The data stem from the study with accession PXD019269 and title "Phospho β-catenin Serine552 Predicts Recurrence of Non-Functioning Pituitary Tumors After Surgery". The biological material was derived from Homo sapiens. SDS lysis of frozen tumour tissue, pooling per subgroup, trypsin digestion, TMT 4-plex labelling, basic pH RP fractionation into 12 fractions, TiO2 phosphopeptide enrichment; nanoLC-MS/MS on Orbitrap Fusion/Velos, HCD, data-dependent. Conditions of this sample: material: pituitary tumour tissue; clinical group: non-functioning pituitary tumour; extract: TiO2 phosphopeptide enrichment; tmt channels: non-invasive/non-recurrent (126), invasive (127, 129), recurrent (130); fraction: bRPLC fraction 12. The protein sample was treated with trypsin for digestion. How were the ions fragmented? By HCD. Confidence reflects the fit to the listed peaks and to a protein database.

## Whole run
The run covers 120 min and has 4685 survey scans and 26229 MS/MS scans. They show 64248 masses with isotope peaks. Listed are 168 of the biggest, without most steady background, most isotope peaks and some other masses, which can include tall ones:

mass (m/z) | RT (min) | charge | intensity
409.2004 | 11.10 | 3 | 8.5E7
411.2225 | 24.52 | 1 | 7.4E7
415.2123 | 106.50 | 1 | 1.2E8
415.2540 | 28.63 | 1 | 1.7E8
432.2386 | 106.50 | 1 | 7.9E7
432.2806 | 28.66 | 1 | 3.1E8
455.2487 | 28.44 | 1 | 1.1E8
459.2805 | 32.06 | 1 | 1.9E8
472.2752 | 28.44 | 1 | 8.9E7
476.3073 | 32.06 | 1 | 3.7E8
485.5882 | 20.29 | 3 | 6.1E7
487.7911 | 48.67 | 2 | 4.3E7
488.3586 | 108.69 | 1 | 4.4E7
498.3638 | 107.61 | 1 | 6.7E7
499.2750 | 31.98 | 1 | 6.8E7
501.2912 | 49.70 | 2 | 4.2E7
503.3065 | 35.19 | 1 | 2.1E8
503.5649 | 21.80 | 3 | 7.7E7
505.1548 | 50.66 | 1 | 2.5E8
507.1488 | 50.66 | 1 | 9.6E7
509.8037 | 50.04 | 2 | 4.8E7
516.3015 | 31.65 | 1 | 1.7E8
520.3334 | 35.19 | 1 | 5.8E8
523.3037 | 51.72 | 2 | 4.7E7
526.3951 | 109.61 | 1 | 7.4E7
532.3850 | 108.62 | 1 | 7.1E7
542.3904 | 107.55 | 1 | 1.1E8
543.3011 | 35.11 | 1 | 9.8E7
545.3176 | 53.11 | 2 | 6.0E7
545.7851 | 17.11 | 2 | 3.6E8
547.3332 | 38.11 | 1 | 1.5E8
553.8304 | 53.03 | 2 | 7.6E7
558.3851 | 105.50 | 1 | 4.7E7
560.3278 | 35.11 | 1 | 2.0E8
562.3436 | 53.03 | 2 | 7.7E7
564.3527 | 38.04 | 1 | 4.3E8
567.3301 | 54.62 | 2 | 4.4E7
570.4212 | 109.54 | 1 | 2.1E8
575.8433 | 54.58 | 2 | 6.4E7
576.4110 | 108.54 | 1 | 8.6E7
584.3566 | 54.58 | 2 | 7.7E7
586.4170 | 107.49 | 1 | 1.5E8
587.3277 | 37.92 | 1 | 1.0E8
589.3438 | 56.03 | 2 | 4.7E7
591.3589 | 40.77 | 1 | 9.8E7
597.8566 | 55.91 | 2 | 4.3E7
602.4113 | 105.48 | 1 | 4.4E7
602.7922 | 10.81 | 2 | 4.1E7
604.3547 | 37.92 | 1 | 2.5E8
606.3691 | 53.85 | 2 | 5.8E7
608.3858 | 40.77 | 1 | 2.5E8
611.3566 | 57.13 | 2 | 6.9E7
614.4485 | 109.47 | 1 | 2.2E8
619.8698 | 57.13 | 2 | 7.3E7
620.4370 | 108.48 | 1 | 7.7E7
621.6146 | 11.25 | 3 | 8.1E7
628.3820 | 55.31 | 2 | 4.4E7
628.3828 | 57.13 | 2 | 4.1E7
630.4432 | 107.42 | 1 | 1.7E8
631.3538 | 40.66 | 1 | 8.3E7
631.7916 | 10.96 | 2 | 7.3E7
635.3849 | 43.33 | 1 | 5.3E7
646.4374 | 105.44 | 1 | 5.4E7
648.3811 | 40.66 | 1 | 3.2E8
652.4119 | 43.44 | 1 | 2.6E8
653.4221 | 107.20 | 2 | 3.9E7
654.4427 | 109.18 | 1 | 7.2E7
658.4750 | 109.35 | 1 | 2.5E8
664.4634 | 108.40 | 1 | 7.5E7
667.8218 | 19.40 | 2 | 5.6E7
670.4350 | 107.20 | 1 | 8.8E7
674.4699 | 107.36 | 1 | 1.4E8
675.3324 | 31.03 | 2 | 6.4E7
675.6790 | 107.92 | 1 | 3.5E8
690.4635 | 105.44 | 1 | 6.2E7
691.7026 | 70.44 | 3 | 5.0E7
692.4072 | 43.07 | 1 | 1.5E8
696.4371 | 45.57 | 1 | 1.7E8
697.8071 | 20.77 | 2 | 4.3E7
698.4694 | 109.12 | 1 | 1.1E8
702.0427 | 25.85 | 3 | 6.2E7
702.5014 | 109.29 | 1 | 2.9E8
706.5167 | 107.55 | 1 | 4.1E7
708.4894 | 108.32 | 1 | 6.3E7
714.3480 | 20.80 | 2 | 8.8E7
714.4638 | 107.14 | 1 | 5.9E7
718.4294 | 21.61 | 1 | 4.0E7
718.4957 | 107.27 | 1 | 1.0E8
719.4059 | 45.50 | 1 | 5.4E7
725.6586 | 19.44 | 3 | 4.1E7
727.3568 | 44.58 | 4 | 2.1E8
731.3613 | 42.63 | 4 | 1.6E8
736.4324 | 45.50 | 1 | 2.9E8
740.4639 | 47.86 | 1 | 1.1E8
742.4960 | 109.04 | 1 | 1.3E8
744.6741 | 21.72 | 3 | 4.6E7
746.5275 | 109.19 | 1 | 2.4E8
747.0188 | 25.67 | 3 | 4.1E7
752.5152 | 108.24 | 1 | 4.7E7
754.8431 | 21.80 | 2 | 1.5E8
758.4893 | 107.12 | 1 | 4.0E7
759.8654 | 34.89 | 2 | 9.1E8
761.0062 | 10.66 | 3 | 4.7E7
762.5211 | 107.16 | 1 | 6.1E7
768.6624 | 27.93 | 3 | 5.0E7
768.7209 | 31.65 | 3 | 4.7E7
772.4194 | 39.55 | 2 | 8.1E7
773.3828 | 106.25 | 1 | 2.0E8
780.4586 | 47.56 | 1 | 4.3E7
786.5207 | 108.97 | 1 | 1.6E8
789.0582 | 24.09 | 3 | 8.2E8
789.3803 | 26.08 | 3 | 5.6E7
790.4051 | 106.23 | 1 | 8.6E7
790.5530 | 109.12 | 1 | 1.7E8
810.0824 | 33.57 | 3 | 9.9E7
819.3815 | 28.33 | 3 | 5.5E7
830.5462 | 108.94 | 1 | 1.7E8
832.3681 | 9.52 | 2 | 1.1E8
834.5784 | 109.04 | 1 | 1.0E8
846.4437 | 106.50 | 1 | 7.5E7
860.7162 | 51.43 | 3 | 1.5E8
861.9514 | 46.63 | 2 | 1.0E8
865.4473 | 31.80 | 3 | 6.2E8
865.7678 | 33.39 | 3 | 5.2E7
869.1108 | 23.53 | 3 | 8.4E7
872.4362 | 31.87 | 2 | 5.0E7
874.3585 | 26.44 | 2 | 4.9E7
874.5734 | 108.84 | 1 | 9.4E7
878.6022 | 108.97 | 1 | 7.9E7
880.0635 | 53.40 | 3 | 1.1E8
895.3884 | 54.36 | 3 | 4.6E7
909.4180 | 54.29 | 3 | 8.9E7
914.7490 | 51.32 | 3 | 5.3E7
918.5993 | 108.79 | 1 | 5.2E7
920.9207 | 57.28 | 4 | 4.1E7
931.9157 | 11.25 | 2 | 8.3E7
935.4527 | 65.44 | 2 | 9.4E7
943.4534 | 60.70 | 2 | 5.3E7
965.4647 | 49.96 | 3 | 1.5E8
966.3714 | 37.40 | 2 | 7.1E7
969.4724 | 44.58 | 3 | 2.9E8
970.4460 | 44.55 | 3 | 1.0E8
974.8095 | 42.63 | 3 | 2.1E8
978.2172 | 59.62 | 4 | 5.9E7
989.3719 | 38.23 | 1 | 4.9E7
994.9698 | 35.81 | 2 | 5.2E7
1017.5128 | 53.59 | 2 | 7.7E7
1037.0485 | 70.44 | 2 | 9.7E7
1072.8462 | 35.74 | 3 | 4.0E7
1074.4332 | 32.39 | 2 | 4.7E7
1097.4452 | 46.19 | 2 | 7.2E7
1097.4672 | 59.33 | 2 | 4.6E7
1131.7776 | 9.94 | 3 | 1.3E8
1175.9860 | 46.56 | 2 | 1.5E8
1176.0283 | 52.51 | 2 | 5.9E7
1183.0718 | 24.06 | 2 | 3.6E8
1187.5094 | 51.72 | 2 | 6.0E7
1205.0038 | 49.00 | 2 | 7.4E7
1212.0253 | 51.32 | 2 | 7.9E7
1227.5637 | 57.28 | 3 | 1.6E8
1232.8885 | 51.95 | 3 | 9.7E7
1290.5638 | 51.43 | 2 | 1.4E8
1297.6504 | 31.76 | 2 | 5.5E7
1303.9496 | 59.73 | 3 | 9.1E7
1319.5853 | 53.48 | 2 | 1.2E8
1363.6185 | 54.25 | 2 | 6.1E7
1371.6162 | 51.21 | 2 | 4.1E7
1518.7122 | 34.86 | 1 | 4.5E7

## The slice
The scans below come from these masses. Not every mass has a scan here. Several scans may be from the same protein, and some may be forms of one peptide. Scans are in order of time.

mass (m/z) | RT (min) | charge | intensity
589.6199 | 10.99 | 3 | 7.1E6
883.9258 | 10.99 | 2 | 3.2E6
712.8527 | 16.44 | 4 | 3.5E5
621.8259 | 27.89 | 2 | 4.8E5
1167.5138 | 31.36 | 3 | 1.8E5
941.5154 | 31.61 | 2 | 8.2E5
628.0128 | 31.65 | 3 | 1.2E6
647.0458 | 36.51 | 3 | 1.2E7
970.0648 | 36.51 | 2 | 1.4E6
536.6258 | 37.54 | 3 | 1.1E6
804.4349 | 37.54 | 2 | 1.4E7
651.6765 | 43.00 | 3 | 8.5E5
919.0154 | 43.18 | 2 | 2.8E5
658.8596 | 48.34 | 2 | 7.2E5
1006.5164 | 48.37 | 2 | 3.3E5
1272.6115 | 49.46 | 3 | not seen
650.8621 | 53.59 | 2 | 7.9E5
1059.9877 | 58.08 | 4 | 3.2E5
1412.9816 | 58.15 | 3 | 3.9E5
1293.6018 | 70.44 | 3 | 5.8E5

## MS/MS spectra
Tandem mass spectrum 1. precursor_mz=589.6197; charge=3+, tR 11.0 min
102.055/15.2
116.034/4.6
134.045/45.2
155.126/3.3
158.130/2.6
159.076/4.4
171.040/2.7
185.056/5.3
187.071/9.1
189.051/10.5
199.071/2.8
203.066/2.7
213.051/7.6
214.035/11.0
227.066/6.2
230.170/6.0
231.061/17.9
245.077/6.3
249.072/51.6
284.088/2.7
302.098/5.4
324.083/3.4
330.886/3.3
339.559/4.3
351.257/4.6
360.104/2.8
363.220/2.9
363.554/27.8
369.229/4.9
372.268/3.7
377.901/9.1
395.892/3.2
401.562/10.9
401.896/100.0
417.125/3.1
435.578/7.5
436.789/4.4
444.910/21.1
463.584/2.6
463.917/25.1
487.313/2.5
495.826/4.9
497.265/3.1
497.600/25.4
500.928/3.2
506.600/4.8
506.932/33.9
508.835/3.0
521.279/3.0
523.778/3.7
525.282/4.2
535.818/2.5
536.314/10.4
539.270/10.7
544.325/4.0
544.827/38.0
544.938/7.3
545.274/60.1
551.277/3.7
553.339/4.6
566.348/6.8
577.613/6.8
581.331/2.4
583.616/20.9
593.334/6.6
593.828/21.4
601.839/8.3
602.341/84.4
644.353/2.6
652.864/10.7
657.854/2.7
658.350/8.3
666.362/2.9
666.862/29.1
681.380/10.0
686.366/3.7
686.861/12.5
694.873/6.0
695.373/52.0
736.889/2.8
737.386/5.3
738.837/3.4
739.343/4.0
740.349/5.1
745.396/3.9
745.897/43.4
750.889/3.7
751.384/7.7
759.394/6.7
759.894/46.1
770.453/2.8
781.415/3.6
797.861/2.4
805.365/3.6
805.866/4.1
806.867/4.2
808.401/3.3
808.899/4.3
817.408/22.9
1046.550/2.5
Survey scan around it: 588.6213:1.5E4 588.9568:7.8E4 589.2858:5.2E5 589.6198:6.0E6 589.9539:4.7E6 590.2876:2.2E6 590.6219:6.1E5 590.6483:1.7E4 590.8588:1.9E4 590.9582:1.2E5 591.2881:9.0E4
Leading candidate: [+229.1629]-K[+229.1629]RETDDEGEDD (secure)
From: Acidic leucine-rich nuclear phosphoprotein 32 family member B (ANP32B, Q92688)
Annotation: 102.06 [imm(E)] | 116.03 [y1-H2O] | 134.05 [y1] | 159.08 [internal EG-CO] | 187.07 [internal EG] | 227.07 [internal DE-H2O] | 230.17 [whole tag] | 231.06 [y2-H2O] | 245.08 [internal DE] | 249.07 [y2] | 284.09 [internal DEG-H2O] | 302.10 [internal DEG] | 360.10 [y3-H2O] | 372.27 [b2^2] | 417.13 [y4-H2O] | 436.79 [b3^2] | 487.31 [b4^2] | 535.82 [b5-H2O^2] | 536.31 [b5-NH3^2] | 544.83 [b5^2] | 583.62 [prec-H2O^3] | 593.33 [b6-H2O^2] | 593.83 [b6-NH3^2] | 602.34 [b6^2] | 657.85 [b7-H2O^2] | 658.35 [b7-NH3^2] | 666.86 [b7^2] | 686.37 [b8-H2O^2] | 686.86 [b8-NH3^2] | 695.37 [b8^2] | 750.89 [b9-H2O^2] | 751.38 [b9-NH3^2] | 759.89 [b9^2] | 808.40 [b10-H2O^2] | 808.90 [b10-NH3^2] | 817.41 [b10^2]

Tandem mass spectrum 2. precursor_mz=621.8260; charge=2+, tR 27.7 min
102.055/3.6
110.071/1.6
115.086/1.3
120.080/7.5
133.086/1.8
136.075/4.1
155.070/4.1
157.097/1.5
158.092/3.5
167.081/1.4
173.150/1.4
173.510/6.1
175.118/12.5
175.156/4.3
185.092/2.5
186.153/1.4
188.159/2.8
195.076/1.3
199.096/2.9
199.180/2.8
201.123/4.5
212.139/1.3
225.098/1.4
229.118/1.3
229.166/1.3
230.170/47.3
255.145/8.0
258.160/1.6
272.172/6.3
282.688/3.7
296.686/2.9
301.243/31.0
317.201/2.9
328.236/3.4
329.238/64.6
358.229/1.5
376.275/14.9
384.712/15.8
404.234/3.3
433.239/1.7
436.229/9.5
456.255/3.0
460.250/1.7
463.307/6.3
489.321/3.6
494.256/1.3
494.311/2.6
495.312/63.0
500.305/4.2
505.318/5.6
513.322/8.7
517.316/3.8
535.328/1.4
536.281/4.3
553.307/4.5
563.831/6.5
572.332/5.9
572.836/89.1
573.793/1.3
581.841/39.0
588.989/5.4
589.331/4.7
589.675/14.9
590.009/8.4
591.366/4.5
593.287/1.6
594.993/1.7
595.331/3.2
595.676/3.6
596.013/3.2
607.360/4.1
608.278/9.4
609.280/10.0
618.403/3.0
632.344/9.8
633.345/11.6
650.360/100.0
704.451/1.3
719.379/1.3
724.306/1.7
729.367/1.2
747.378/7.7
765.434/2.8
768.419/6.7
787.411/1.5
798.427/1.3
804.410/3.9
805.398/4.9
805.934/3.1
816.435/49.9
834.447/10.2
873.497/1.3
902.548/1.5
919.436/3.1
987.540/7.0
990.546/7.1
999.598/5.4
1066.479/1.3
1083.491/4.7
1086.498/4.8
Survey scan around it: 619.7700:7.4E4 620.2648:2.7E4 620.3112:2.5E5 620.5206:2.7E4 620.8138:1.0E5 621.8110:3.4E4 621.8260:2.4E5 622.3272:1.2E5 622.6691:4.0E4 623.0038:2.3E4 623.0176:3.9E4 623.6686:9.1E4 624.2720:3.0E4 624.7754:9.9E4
Leading candidate: [+229.1629]-VPS[+79.9663]PPPSPR (secure)
From: Pleckstrin homology domain-containing family G member 5 (PLEKHG5, O94827)
Annotation: 157.10 [internal PS-CO] | 158.09 [y1-NH3] | 167.08 [internal PS-H2O] | 175.12 [y1] | 185.09 [internal PS] | 230.17 [whole tag] | 255.15 [y2-NH3] | 272.17 [y2] | 301.24 [a1] | 329.24 [b1] | 456.26 [y4] | 495.31 [b3-H3PO4] | 536.28 [y5-NH3] | 553.31 [y5] | 572.84 [prec-H3PO4^2] | 593.29 [b3] | 632.34 [y6-H2O] | 650.36 [y6] | 719.38 [y7-H3PO4] | 816.44 [y8-H3PO4] | 873.50 [b7-H3PO4]

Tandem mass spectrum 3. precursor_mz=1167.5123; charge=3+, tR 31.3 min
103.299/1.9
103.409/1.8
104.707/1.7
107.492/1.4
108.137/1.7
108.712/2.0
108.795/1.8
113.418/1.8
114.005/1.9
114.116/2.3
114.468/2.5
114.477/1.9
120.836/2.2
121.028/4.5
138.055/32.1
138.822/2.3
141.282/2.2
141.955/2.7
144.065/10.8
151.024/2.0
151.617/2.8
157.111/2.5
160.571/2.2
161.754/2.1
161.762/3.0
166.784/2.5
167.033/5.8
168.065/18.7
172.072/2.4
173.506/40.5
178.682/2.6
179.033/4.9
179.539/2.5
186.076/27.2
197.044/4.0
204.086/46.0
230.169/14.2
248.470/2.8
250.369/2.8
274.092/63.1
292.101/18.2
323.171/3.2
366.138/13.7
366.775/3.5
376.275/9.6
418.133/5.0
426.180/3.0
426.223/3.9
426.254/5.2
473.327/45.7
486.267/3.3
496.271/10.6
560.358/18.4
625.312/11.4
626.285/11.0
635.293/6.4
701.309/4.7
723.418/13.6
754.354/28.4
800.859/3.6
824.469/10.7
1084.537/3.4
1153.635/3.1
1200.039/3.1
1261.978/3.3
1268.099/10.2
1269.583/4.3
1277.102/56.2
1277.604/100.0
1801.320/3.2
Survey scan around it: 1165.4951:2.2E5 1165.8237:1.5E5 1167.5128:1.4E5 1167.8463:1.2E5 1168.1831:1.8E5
Leading candidate: [+229.1629]-EHEEPTTSEMAEETYSPK[+229.1629], carrying O-linked sugar of composition HexNAc1Hex1NeuAc2 (+947.323 Da) at an undetermined site (probable)
From: Insulin-like growth factor-binding protein 5 (IGFBP5, P24593)
Annotation: 138.06 [oxonium HexNAc fragment] | 144.07 [oxonium HexNAc fragment] | 168.07 [oxonium HexNAc-2H2O] | 186.08 [oxonium HexNAc-H2O] | 204.09 [oxonium HexNAc] | 230.17 [whole tag] | 274.09 [oxonium NeuAc-H2O] | 292.10 [oxonium NeuAc] | 366.14 [oxonium HexHexNAc] | 376.28 [y1] | 473.33 [y2] | 496.27 [b2] | 560.36 [y3] | 625.31 [b3] | 626.29 [b9-H2O^2] | 635.29 [b9^2] | 723.42 [y4] | 754.35 [b4] | 800.86 [b12^2] | 824.47 [y5] | 1269.58 [b9] | 1277.10 [Y0^2] | 1277.60 [Y0^2 13C]

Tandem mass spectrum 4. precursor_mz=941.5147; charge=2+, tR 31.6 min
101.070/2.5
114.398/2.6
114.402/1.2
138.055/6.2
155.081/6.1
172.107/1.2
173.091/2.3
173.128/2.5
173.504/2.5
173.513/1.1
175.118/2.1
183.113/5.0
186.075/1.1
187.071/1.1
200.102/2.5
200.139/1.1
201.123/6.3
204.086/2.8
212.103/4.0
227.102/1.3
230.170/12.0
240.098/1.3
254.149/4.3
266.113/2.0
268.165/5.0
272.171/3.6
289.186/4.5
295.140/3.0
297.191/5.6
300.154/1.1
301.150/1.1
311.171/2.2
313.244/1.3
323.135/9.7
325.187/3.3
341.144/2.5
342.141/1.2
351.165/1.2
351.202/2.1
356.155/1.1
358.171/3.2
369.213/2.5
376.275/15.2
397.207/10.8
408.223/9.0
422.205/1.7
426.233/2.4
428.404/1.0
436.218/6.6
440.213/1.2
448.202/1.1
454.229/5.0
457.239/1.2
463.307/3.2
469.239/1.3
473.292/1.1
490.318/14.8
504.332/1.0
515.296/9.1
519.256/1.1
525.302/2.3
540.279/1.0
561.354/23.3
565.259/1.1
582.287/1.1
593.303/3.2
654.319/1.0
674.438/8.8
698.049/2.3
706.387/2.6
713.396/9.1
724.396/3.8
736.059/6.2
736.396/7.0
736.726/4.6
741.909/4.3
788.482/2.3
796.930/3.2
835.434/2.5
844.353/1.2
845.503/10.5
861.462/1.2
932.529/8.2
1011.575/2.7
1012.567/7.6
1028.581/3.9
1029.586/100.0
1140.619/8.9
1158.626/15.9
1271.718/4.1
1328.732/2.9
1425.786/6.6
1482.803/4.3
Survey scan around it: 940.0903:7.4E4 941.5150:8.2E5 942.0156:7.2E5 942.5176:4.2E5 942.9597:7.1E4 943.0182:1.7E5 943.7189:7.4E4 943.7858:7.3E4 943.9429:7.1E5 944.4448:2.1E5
Leading candidate: VTAQGPGLEPSGNIANK[+229.1629] (secure)
From: Filamin-A (FLNA, P21333)
Annotation: 101.07 [imm(Q)] | 155.08 [internal GP] | 172.11 [internal AQ-CO] | 173.09 [internal TA] | 173.13 [a2] | 183.11 [b2-H2O] | 200.10 [internal AQ] | 201.12 [b2] | 212.10 [internal GPG] | 227.10 [internal EP] | 230.17 [whole tag] | 254.15 [b3-H2O] | 268.17 [internal PGL] | 300.15 [internal GLE] | 301.15 [internal TAQ] | 325.19 [internal GPGL] | 356.16 [internal PSGN] | 358.17 [internal TAQG] | 376.28 [y1] | 397.21 [internal PGLE] | 440.21 [b5-NH3] | 457.24 [b5] | 469.24 [internal PSGNI] | 473.29 [y2-NH3] | 490.32 [y2] | 515.30 [y8^2] | 540.28 [internal PSGNIA] | 561.35 [y3] | 593.30 [b7-H2O] | 674.44 [y4] | 706.39 [b8-H2O] | 713.40 [y12^2] | 724.40 [b8] | 741.91 [y13^2] | 788.48 [y5] | 796.93 [y14-H2O^2] | 835.43 [b9-H2O] | 845.50 [y6] | 932.53 [y7] | 1011.58 [y8-H2O] | 1012.57 [y8-NH3] | 1029.59 [y8] | 1140.62 [y9-H2O] | 1158.63 [y9] | 1271.72 [y10] | 1328.73 [y11] | 1425.79 [y12] | 1482.80 [y13]

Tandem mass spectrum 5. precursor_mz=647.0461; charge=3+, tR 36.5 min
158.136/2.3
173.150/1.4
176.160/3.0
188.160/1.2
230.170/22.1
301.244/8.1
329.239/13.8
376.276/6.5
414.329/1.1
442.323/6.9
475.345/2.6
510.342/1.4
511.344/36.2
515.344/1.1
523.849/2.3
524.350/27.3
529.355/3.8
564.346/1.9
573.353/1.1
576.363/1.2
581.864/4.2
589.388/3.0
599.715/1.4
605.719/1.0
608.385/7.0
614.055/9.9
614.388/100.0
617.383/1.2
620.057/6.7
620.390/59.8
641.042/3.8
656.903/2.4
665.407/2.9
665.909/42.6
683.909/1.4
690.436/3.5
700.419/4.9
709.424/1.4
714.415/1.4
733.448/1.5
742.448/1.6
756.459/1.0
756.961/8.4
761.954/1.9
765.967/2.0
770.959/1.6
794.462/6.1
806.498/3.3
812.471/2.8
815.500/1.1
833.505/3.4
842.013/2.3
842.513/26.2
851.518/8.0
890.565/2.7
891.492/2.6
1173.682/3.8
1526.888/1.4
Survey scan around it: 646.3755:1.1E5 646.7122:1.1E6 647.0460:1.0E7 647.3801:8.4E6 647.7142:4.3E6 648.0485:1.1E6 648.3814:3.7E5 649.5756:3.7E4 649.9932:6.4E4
Leading candidate: [+229.1629]-VLS[+79.9663]PADK[+229.1629]TNVK[+229.1629] (secure)
From: Hemoglobin subunit alpha (HBA1, P69905) (or a close relative)
Annotation: 230.17 [whole tag] | 301.24 [a1] | 329.24 [b1] | 376.28 [y1] | 414.33 [a2] | 442.32 [b2] | 475.35 [y2] | 511.34 [b3-H3PO4] | 515.34 [y5-H2O^2] | 524.35 [y5^2] | 573.35 [y6-NH3^2] | 576.36 [b7-H3PO4^2] | 581.86 [y6^2] | 589.39 [y3] | 614.39 [prec-H3PO4^3] | 617.38 [y7^2] | 641.04 [prec-H2O^3] | 656.90 [y8-H2O^2] | 665.91 [y8^2] | 683.91 [b9-H3PO4^2] | 690.44 [y4] | 700.42 [y9-H3PO4^2] | 733.45 [b10-H3PO4^2] | 756.96 [y10-H3PO4^2] | 794.46 [b6-H3PO4]

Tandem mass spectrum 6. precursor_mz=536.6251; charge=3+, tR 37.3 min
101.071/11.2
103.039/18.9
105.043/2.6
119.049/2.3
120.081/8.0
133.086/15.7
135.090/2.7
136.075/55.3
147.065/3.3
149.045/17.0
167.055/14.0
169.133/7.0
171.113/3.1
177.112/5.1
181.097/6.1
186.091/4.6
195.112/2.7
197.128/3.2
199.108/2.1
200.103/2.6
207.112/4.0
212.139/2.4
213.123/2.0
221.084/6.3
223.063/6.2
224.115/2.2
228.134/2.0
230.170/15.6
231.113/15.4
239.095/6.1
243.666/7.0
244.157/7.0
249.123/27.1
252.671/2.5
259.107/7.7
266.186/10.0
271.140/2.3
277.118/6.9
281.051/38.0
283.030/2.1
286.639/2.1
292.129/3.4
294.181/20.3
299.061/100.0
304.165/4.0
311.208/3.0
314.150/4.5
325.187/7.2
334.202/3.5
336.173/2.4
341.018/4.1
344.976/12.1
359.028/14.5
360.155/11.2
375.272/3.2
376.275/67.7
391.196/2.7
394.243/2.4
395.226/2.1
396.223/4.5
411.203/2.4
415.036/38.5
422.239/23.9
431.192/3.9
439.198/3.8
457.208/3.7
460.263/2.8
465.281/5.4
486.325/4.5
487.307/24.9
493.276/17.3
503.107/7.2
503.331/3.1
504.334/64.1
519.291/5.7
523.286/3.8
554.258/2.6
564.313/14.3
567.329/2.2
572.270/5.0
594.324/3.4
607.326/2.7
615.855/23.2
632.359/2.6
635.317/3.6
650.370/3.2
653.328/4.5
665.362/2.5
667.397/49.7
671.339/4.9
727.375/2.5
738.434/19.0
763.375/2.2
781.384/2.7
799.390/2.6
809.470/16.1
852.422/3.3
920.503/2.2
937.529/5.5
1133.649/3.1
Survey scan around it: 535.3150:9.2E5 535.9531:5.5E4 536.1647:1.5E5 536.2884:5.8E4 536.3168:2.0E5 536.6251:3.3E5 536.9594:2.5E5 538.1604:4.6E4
Leading candidate: EFTPPVQAAYQK[+229.1629] (secure)
From: Hemoglobin subunit beta (HBB, P68871) (or a close relative)
Annotation: 101.07 [imm(Q)] | 120.08 [imm(F)] | 136.08 [imm(Y)] | 169.13 [internal PV-CO] | 171.11 [internal TP-CO] | 181.10 [internal TP-H2O] | 195.11 [internal PP] | 197.13 [internal PV] | 199.11 [internal TP] | 200.10 [internal QA] | 228.13 [internal VQ] | 230.17 [whole tag] | 244.16 [y2-NH3^2] | 249.12 [a2] | 252.67 [y2^2] | 259.11 [b2-H2O] | 271.14 [internal QAA] | 277.12 [b2] | 292.13 [internal YQ] | 294.18 [internal PPV] | 325.19 [internal PVQ] | 334.20 [y3^2] | 360.16 [b3-H2O] | 376.28 [y1] | 395.23 [internal TPPV] | 396.22 [internal PVQA] | 422.24 [internal PPVQ] | 457.21 [b4-H2O] | 486.33 [y2-H2O] | 487.31 [y2-NH3] | 493.28 [internal PPVQA] | 504.33 [y2] | 554.26 [b5-H2O] | 564.31 [internal PPVQAA] | 567.33 [y8^2] | 572.27 [b5] | 615.86 [y9^2] | 650.37 [y3-NH3] | 653.33 [b6-H2O] | 667.40 [y3] | 671.34 [b6] | 738.43 [y4] | 781.38 [b7-H2O] | 799.39 [b7] | 809.47 [y5] | 852.42 [b8-H2O] | 920.50 [y6-NH3] | 937.53 [y6] | 1133.65 [y8]

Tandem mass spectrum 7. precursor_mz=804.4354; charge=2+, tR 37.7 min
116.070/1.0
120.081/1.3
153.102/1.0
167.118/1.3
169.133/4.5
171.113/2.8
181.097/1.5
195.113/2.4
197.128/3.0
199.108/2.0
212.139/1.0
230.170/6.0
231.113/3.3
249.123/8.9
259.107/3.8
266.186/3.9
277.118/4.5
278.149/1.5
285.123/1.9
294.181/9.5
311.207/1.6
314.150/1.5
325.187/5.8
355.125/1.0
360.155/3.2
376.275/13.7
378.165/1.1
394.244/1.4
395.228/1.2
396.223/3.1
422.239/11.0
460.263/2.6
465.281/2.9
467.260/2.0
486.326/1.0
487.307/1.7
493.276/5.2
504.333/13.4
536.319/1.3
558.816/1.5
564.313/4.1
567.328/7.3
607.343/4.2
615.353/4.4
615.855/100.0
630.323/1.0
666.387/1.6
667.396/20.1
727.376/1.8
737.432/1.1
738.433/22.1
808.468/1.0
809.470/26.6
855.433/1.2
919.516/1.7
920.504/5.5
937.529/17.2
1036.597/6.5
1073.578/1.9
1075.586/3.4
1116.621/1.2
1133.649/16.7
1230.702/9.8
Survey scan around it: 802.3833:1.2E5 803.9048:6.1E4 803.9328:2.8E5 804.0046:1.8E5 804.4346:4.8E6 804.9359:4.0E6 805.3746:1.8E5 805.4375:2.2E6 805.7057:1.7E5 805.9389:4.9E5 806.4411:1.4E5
The same neutral mass as scan 6, at another charge and at about the same time. Recurring here: that scan's y2, y3, y4, y5, y6, y8, y8^2 and y9^2.
Leading candidate: EFTPPVQAAYQK[+229.1629] (secure)
From: Hemoglobin subunit beta (HBB, P68871) (or a close relative)
Annotation: 120.08 [imm(F)] | 167.12 [internal PP-CO] | 169.13 [internal PV-CO] | 171.11 [internal TP-CO] | 181.10 [internal TP-H2O] | 195.11 [internal PP] | 197.13 [internal PV] | 199.11 [internal TP] | 230.17 [whole tag] | 249.12 [a2] | 259.11 [b2-H2O] | 277.12 [b2] | 294.18 [internal PPV] | 325.19 [internal PVQ] | 360.16 [b3-H2O] | 376.28 [y1] | 378.17 [b3] | 395.23 [internal TPPV] | 396.22 [internal PVQA] | 422.24 [internal PPVQ] | 467.26 [internal PVQAA] | 486.33 [y2-H2O] | 487.31 [y2-NH3] | 493.28 [internal PPVQA] | 504.33 [y2] | 558.82 [y8-NH3^2] | 564.31 [internal PPVQAA] | 567.33 [y8^2] | 607.34 [y9-NH3^2] | 615.86 [y9^2] | 630.32 [internal PVQAAY] | 667.40 [y3] | 738.43 [y4] | 809.47 [y5] | 920.50 [y6-NH3] | 937.53 [y6] | 1036.60 [y7] | 1116.62 [y8-NH3] | 1133.65 [y8] | 1230.70 [y9]

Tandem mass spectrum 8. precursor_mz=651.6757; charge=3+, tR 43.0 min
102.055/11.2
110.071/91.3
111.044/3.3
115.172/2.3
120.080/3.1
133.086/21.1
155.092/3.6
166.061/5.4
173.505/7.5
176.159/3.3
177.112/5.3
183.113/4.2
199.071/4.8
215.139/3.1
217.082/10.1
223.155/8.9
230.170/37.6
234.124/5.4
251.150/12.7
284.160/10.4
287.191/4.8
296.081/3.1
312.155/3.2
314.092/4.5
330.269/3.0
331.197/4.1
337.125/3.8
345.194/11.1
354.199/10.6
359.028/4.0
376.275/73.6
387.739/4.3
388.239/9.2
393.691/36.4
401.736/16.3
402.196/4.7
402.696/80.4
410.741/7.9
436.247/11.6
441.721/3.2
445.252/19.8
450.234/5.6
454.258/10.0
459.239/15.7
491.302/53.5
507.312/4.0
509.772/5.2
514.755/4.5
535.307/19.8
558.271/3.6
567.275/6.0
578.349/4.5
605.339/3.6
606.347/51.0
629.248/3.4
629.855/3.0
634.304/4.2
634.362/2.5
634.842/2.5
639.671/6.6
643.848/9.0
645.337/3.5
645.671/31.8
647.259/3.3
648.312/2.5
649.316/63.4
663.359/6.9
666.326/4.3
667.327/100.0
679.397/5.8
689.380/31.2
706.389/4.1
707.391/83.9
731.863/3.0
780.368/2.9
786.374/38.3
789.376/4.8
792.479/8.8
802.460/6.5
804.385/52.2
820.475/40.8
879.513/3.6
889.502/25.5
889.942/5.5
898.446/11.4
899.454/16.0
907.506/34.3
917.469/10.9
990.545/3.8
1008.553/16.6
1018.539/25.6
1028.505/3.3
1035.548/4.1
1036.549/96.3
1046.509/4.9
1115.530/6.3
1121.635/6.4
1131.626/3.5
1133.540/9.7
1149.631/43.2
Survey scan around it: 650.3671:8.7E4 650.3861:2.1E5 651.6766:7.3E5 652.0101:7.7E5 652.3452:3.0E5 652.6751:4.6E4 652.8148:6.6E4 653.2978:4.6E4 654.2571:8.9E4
Leading candidate: [+229.1629]-GTFATLSELH[+15.9949]C[+57.0215]DK[+229.1629] (favoured)
From: Hemoglobin subunit beta (HBB, P68871) (or a close relative), if the peptide is right
Annotation: 102.06 [imm(E)] | 110.07 [imm(H)] | 120.08 [imm(F)] | 199.07 [internal SE-H2O] | 215.14 [internal TL] | 217.08 [internal SE] | 230.17 [whole tag] | 287.19 [b1] | 314.09 [internal H[+15.9949]C[+57.0215]] | 376.28 [y1] | 388.24 [b2] | 393.69 [y4-H2O^2] | 402.70 [y4^2] | 450.23 [y5-H2O^2] | 459.24 [y5^2] | 491.30 [y2] | 507.31 [a3] | 514.76 [y6-H2O^2] | 535.31 [b3] | 558.27 [y7-H2O^2] | 567.28 [y7^2] | 578.35 [a4] | 606.35 [b4] | 634.30 [y3-NH3] | 645.67 [prec-H2O^3] | 679.40 [a5] | 689.38 [b5-H2O] | 707.39 [b5] | 731.86 [b11^2] | 780.37 [b12-H2O^2] | 786.37 [y4-H2O] | 789.38 [b12^2] | 792.48 [a6] | 802.46 [b6-H2O] | 804.39 [y4] | 820.48 [b6] | 879.51 [a7] | 889.50 [b7-H2O] | 899.45 [y5-H2O] | 907.51 [b7] | 917.47 [y5] | 1008.55 [a8] | 1018.54 [b8-H2O] | 1028.51 [y6-H2O] | 1036.55 [b8] | 1046.51 [y6] | 1115.53 [y7-H2O] | 1121.64 [a9] | 1131.63 [b9-H2O] | 1133.54 [y7] | 1149.63 [b9]

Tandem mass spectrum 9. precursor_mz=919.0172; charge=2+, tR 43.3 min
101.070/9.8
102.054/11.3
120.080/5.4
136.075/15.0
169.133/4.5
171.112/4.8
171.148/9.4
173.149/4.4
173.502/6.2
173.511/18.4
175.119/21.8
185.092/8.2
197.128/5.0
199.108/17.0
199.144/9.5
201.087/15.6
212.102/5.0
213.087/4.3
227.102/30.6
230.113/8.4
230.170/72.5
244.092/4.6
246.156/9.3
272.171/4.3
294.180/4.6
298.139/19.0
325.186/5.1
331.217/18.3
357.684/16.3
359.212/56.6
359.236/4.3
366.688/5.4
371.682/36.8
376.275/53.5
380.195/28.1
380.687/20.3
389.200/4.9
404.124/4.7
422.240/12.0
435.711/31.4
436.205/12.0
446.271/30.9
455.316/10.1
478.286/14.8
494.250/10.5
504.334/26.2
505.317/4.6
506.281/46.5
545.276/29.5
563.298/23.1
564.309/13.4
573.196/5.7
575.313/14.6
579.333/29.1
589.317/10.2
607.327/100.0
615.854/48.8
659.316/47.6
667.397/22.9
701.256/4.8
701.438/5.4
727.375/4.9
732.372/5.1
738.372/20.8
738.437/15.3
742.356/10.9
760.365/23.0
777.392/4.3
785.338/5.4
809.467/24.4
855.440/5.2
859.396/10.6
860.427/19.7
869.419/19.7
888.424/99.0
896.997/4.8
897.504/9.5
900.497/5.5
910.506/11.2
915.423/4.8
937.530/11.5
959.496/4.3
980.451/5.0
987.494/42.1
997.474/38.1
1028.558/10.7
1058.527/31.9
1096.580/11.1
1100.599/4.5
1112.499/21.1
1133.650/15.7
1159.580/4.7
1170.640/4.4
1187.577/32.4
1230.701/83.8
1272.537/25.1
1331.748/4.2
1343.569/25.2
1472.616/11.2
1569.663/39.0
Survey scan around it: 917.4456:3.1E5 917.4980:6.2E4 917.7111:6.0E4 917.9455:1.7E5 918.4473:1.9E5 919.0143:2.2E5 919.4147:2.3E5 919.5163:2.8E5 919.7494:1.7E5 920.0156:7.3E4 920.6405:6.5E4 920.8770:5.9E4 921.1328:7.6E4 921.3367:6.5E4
Relative to scan 7, this peptide measures about 229.16 Da heavier. Recurring here: that scan's y2, y3, y4, y5, y6, y8, y9 and y9^2. Shifted by that mass: that scan's b2 to 506.28, b3 to 607.33.
Leading candidate: [+229.1629]-EFTPPVQAAYQK[+229.1629] (secure)
From: Hemoglobin subunit beta (HBB, P68871) (or a close relative)
Annotation: 101.07 [imm(Q)] | 102.05 [imm(E)] | 120.08 [imm(F)] | 136.08 [imm(Y)] | 230.17 [whole tag] | 294.18 [internal PPV] | 325.19 [internal PVQ] | 331.22 [a1] | 359.21 [b1] | 376.28 [y1] | 422.24 [internal PPVQ] | 478.29 [a2] | 504.33 [y2] | 506.28 [b2] | 564.31 [internal PPVQAA] | 579.33 [a3] | 589.32 [b3-H2O] | 607.33 [b3] | 615.85 [y9^2] | 667.40 [y3] | 738.44 [y4] | 809.47 [y5] | 900.50 [b6] | 910.51 [prec-NH3^2] | 937.53 [y6] | 1028.56 [b7] | 1133.65 [y8] | 1170.64 [b9] | 1230.70 [y9] | 1331.75 [y10]
Another precursor seems to contribute: [+229.1629]-EGENTQVAEPEAC[+57.0215]DQMYESLAR, charge 3, m/z 919.42; its peaks: 175.12 [y1] | 246.16 [y2] | 359.24 [y3] | 446.27 [y4] | 545.28 [b3] | 575.31 [y5] | 659.32 [b4] | 738.37 [y6] | 760.37 [b5] | 869.42 [y7] | 888.42 [b6] | 987.49 [b7] | 997.47 [y8] | 1058.53 [b8] | 1112.50 [y9] | 1187.58 [b9] | 1272.54 [y10] | 1343.57 [y11] | 1472.62 [y12] | 1569.66 [y13]

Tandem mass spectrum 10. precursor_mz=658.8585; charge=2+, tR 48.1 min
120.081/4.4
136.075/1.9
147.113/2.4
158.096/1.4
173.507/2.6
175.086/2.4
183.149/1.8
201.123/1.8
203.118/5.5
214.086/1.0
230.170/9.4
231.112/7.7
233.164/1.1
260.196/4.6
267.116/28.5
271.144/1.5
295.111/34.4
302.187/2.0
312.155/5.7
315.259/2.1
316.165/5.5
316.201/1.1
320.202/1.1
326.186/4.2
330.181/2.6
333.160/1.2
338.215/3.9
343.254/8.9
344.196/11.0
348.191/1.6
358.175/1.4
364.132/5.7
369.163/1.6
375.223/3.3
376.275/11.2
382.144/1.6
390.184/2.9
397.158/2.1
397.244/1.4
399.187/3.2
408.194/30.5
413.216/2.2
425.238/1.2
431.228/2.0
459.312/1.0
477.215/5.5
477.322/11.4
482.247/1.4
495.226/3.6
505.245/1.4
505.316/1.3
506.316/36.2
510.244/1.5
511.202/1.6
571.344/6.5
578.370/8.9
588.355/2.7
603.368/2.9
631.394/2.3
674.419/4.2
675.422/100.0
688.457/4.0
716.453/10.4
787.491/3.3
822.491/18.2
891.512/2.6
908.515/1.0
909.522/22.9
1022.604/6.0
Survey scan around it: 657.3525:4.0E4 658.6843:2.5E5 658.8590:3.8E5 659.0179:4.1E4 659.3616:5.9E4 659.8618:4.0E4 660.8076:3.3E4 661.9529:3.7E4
Leading candidate: M[+15.9949]FLSFPTTK[+229.1629] (secure)
From: Hemoglobin subunit alpha (HBA1, P69905) (or a close relative)
Annotation: 120.08 [imm(F)] | 201.12 [internal LS] | 230.17 [whole tag] | 231.11 [b2-CH4SO] | 267.12 [a2] | 295.11 [b2] | 330.18 [internal FLS-H2O] | 338.22 [y4^2] | 344.20 [b3-CH4SO] | 348.19 [internal FLS] | 376.28 [y1] | 390.18 [b3-H2O] | 408.19 [b3] | 431.23 [b4-CH4SO] | 459.31 [y2-H2O] | 477.22 [b4-H2O] | 477.32 [y2] | 495.23 [b4] | 578.37 [y3] | 675.42 [y4] | 822.49 [y5] | 891.51 [y6-H2O] | 909.52 [y6] | 1022.60 [y7]

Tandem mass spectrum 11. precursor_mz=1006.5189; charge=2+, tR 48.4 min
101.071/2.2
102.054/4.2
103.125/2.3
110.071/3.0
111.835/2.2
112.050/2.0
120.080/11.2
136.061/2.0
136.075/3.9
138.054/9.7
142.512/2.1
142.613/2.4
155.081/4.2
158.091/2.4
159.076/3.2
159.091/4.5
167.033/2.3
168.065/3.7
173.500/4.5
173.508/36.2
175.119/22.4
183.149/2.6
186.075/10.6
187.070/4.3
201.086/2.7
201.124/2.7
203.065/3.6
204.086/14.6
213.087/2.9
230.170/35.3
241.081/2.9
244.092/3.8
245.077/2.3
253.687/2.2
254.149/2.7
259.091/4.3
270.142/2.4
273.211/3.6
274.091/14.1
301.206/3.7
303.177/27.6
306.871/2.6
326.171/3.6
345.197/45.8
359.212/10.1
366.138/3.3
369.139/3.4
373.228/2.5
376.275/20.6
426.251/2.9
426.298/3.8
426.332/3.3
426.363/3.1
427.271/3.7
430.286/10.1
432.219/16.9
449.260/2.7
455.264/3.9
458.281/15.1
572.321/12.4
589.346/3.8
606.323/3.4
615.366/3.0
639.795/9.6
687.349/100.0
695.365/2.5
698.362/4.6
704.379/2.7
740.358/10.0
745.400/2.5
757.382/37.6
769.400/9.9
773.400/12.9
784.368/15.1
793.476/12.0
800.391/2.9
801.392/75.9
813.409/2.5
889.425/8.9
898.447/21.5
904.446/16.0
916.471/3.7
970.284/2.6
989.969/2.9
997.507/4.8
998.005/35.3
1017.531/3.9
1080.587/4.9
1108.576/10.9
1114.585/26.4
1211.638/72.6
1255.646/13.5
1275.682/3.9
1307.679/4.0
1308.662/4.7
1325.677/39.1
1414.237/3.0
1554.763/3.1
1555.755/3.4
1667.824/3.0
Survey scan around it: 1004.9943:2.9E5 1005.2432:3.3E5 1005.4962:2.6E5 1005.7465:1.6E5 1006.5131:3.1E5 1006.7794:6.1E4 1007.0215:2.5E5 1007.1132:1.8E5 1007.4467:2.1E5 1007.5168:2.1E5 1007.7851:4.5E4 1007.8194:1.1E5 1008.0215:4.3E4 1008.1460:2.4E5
Leading candidate: [+229.1629]-DINDNPPLFPVEEQR (secure)
From: Protocadherin alpha-6 (PCDHA6, Q9UN73)
Annotation: 101.07 [imm(Q)] | 102.05 [imm(E)] | 120.08 [imm(F)] | 158.09 [y1-NH3] | 175.12 [y1] | 230.17 [whole tag] | 241.08 [internal EE-H2O] | 259.09 [internal EE] | 303.18 [y2] | 326.17 [internal PVE] | 345.20 [b1] | 430.29 [a2] | 432.22 [y3] | 455.26 [internal PPLF] | 458.28 [b2] | 572.32 [b3] | 606.32 [y10^2] | 687.35 [b4] | 740.36 [y6-NH3] | 757.38 [y6] | 773.40 [a5] | 784.37 [b5-NH3] | 801.39 [b5] | 898.45 [b6] | 904.45 [y7] | 997.51 [prec-H2O^2] | 998.01 [prec-NH3^2] | 1017.53 [y8] | 1080.59 [a8] | 1108.58 [b8] | 1114.59 [y9] | 1211.64 [y10] | 1255.65 [b9] | 1307.68 [y11-H2O] | 1308.66 [y11-NH3] | 1325.68 [y11] | 1554.76 [y13] | 1555.76 [y13 13C] | 1667.82 [y14]

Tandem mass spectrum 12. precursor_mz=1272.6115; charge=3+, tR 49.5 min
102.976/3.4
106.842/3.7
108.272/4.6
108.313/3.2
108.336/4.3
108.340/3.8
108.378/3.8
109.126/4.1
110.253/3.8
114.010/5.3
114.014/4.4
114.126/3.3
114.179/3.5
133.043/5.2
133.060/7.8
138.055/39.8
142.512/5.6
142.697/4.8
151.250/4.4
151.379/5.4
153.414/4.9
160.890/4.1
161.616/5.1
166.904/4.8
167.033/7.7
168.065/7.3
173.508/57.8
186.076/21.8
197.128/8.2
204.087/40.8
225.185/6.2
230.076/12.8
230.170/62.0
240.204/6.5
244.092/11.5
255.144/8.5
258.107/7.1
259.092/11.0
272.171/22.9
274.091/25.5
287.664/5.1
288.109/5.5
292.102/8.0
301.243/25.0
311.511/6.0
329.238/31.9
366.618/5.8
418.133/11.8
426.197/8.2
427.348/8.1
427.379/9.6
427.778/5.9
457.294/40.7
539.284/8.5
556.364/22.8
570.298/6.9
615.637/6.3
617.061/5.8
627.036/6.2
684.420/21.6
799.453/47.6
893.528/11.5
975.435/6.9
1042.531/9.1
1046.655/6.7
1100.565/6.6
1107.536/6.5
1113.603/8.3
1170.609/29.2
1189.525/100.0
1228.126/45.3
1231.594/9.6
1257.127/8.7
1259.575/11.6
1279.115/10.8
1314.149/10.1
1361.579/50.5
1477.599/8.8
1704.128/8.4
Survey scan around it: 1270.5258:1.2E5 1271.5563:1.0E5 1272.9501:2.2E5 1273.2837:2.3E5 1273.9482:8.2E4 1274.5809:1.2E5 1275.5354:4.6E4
Leading candidate: [+229.1629]-VQVQDNEGC[+57.0215]PVEALVK[+229.1629]DNGN[+0.9840]GTYSC[+57.0215]SYVPR via the M+1 peak (favoured); or [+229.1629]-VQVQDNEGC[+57.0215]PVEALVK[+229.1629]DN[+0.9840]GNGTYSC[+57.0215]SYVPR via the M+1 peak (outside chance)
From: Filamin-A (FLNA, P21333)
Annotation, taking the likeliest candidate: 133.04 [imm(C(cam))] | 230.08 [internal GN[+0.9840]G] | 230.17 [whole tag] | 255.14 [y2-NH3] | 272.17 [y2] | 301.24 [a1] | 329.24 [b1] | 457.29 [b2] | 556.36 [b3] | 684.42 [b4] | 799.45 [b5] | 1042.53 [b7] | 1107.54 [y18-NH3^2] | 1170.61 [b17^2] | 1189.53 [y10] | 1231.59 [a9] | 1259.58 [b9] | 1361.58 [y12]

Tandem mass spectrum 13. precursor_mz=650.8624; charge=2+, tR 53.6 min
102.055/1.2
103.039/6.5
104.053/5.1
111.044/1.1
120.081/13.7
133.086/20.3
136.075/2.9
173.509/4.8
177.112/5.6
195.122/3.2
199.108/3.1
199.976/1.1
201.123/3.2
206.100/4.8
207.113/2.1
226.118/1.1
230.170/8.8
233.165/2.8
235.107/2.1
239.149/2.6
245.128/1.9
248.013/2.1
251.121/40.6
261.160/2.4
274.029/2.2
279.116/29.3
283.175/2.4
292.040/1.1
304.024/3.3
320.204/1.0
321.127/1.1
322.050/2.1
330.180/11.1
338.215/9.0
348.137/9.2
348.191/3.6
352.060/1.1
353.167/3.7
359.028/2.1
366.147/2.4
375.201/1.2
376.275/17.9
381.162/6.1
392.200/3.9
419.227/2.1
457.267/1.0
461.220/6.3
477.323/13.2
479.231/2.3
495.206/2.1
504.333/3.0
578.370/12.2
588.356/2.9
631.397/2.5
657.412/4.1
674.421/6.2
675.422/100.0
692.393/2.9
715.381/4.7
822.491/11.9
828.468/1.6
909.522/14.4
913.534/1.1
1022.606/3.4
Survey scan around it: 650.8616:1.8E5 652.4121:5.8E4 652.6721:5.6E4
Relative to scan 10, this peptide measures about 15.99 Da lighter. The peaks in common include that scan's y1, y2, y3, y4, y4^2, y5, y6 and y7. Moved by the same mass: scan 10's b2 to 279.12, b3 to 392.20, b4 to 479.23.
Leading candidate: MFLSFPTTK[+229.1629] (secure)
From: Hemoglobin subunit alpha (HBA1, P69905) (or a close relative)
Annotation: 104.05 [imm(M)] | 120.08 [imm(F)] | 199.11 [internal PT] | 201.12 [internal LS] | 207.11 [internal SF-CO] | 230.17 [whole tag] | 233.17 [internal FL-CO] | 235.11 [internal SF] | 245.13 [internal FP] | 251.12 [a2] | 261.16 [internal FL] | 279.12 [b2] | 330.18 [internal FLS-H2O] | 338.22 [y4^2] | 348.19 [internal FLS] | 376.28 [y1] | 392.20 [b3] | 461.22 [b4-H2O] | 477.32 [y2] | 479.23 [b4] | 578.37 [y3] | 657.41 [y4-H2O] | 675.42 [y4] | 822.49 [y5] | 909.52 [y6] | 1022.61 [y7]

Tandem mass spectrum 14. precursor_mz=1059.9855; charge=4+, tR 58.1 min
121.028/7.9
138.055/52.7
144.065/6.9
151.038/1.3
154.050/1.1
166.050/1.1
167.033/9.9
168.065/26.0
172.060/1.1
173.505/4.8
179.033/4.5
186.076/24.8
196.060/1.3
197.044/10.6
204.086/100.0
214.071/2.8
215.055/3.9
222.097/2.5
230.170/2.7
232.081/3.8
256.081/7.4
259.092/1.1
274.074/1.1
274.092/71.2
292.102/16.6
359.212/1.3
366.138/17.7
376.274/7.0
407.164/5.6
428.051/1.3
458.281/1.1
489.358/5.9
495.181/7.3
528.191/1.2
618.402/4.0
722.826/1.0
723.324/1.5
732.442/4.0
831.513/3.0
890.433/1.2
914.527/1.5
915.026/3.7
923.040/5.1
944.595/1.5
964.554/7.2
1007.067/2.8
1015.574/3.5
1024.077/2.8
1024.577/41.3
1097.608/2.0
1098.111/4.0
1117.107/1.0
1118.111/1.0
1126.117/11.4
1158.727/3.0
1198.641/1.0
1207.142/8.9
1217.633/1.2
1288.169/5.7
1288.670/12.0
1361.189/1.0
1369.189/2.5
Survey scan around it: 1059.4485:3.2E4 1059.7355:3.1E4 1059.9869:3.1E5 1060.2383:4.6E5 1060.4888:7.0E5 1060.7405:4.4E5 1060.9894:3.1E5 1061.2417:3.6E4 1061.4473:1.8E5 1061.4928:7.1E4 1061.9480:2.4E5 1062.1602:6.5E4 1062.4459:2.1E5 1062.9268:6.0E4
Leading candidate: [+229.1629]-EVN[+2391.8569]DTLLVNELK[+229.1629] (probable)
From: Periostin (POSTN, Q15063)
Annotation: 138.06 [oxonium HexNAc fragment] | 144.07 [oxonium HexNAc fragment] | 168.07 [oxonium HexNAc-2H2O] | 186.08 [oxonium HexNAc-H2O] | 204.09 [oxonium HexNAc] | 230.17 [whole tag] | 274.09 [oxonium NeuAc-H2O] | 292.10 [oxonium NeuAc] | 359.21 [b1] | 366.14 [oxonium HexHexNAc] | 376.27 [y1] | 458.28 [b2] | 489.36 [y2] | 528.19 [oxonium Hex2HexNAc] | 618.40 [y3] | 732.44 [y4] | 831.51 [y5] | 923.04 [Y0^2] | 944.60 [y6] | 1024.58 [Y1^2] | 1097.61 [Y1+Fuc^2] | 1098.11 [Y1+Fuc^2 13C] | 1126.12 [Y2^2] | 1158.73 [y8] | 1207.14 [Y3^2] | 1288.17 [Y4^2] | 1288.67 [Y4^2 13C] | 1369.19 [Y5^2]

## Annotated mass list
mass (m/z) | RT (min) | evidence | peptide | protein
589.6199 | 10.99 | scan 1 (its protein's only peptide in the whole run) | [+229.1629]-K[+229.1629]RETDDEGEDD | ANP32B (rests on one peptide)
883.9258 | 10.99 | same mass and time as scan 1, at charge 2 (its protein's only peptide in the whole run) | [+229.1629]-K[+229.1629]RETDDEGEDD | ANP32B (rests on one peptide)
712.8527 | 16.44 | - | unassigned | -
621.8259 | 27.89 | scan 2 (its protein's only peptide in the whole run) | [+229.1629]-VPS[+79.9663]PPPSPR | PLEKHG5 (rests on one peptide)
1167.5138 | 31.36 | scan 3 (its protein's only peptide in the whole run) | [+229.1629]-EHEEPTTSEMAEETYSPK[+229.1629] with O-linked sugar of composition HexNAc1Hex1NeuAc2 (+947.323 Da) (unlocalised) | IGFBP5 (rests on one peptide)
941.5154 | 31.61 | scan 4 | VTAQGPGLEPSGNIANK[+229.1629] | FLNA
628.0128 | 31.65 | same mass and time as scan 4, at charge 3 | VTAQGPGLEPSGNIANK[+229.1629] | FLNA
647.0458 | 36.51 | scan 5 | [+229.1629]-VLS[+79.9663]PADK[+229.1629]TNVK[+229.1629] | HBA1 (or a close relative)
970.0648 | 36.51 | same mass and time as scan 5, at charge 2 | [+229.1629]-VLS[+79.9663]PADK[+229.1629]TNVK[+229.1629] | HBA1 (or a close relative)
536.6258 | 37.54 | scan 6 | EFTPPVQAAYQK[+229.1629] | HBB (or a close relative)
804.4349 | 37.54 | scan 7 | EFTPPVQAAYQK[+229.1629] | HBB (or a close relative)
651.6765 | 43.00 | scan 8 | [+229.1629]-GTFATLSELH[+15.9949]C[+57.0215]DK[+229.1629] (uncertain) | HBB (or a close relative), if the peptide is right
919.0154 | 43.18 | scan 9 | [+229.1629]-EFTPPVQAAYQK[+229.1629] | HBB (or a close relative)
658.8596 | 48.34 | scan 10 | M[+15.9949]FLSFPTTK[+229.1629] | HBA1 (or a close relative)
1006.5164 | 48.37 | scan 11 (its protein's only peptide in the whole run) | [+229.1629]-DINDNPPLFPVEEQR | PCDHA6 (rests on one peptide)
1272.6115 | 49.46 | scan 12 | [+229.1629]-VQVQDNEGC[+57.0215]PVEALVK[+229.1629]DNGN[+0.9840]GTYSC[+57.0215]SYVPR via the M+1 peak (uncertain) | FLNA
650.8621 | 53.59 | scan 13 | MFLSFPTTK[+229.1629] | HBA1 (or a close relative)
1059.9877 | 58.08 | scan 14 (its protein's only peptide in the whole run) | [+229.1629]-EVN[+2391.8569]DTLLVNELK[+229.1629] | POSTN (rests on one peptide)
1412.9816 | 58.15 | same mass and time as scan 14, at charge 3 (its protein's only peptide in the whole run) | [+229.1629]-EVN[+2391.8569]DTLLVNELK[+229.1629] | POSTN (rests on one peptide)
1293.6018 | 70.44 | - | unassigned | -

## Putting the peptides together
- Scans 4 and 12: 2 peptides of Filamin-A (FLNA, P21333). These scans cover residues 384-400 and 709-738 of its 2647 residues.
- Scans 5, 10 and 13: 2 peptides of Hemoglobin subunit alpha (HBA1, P69905). These scans cover residues 2-12 and 33-41 of its 142 residues.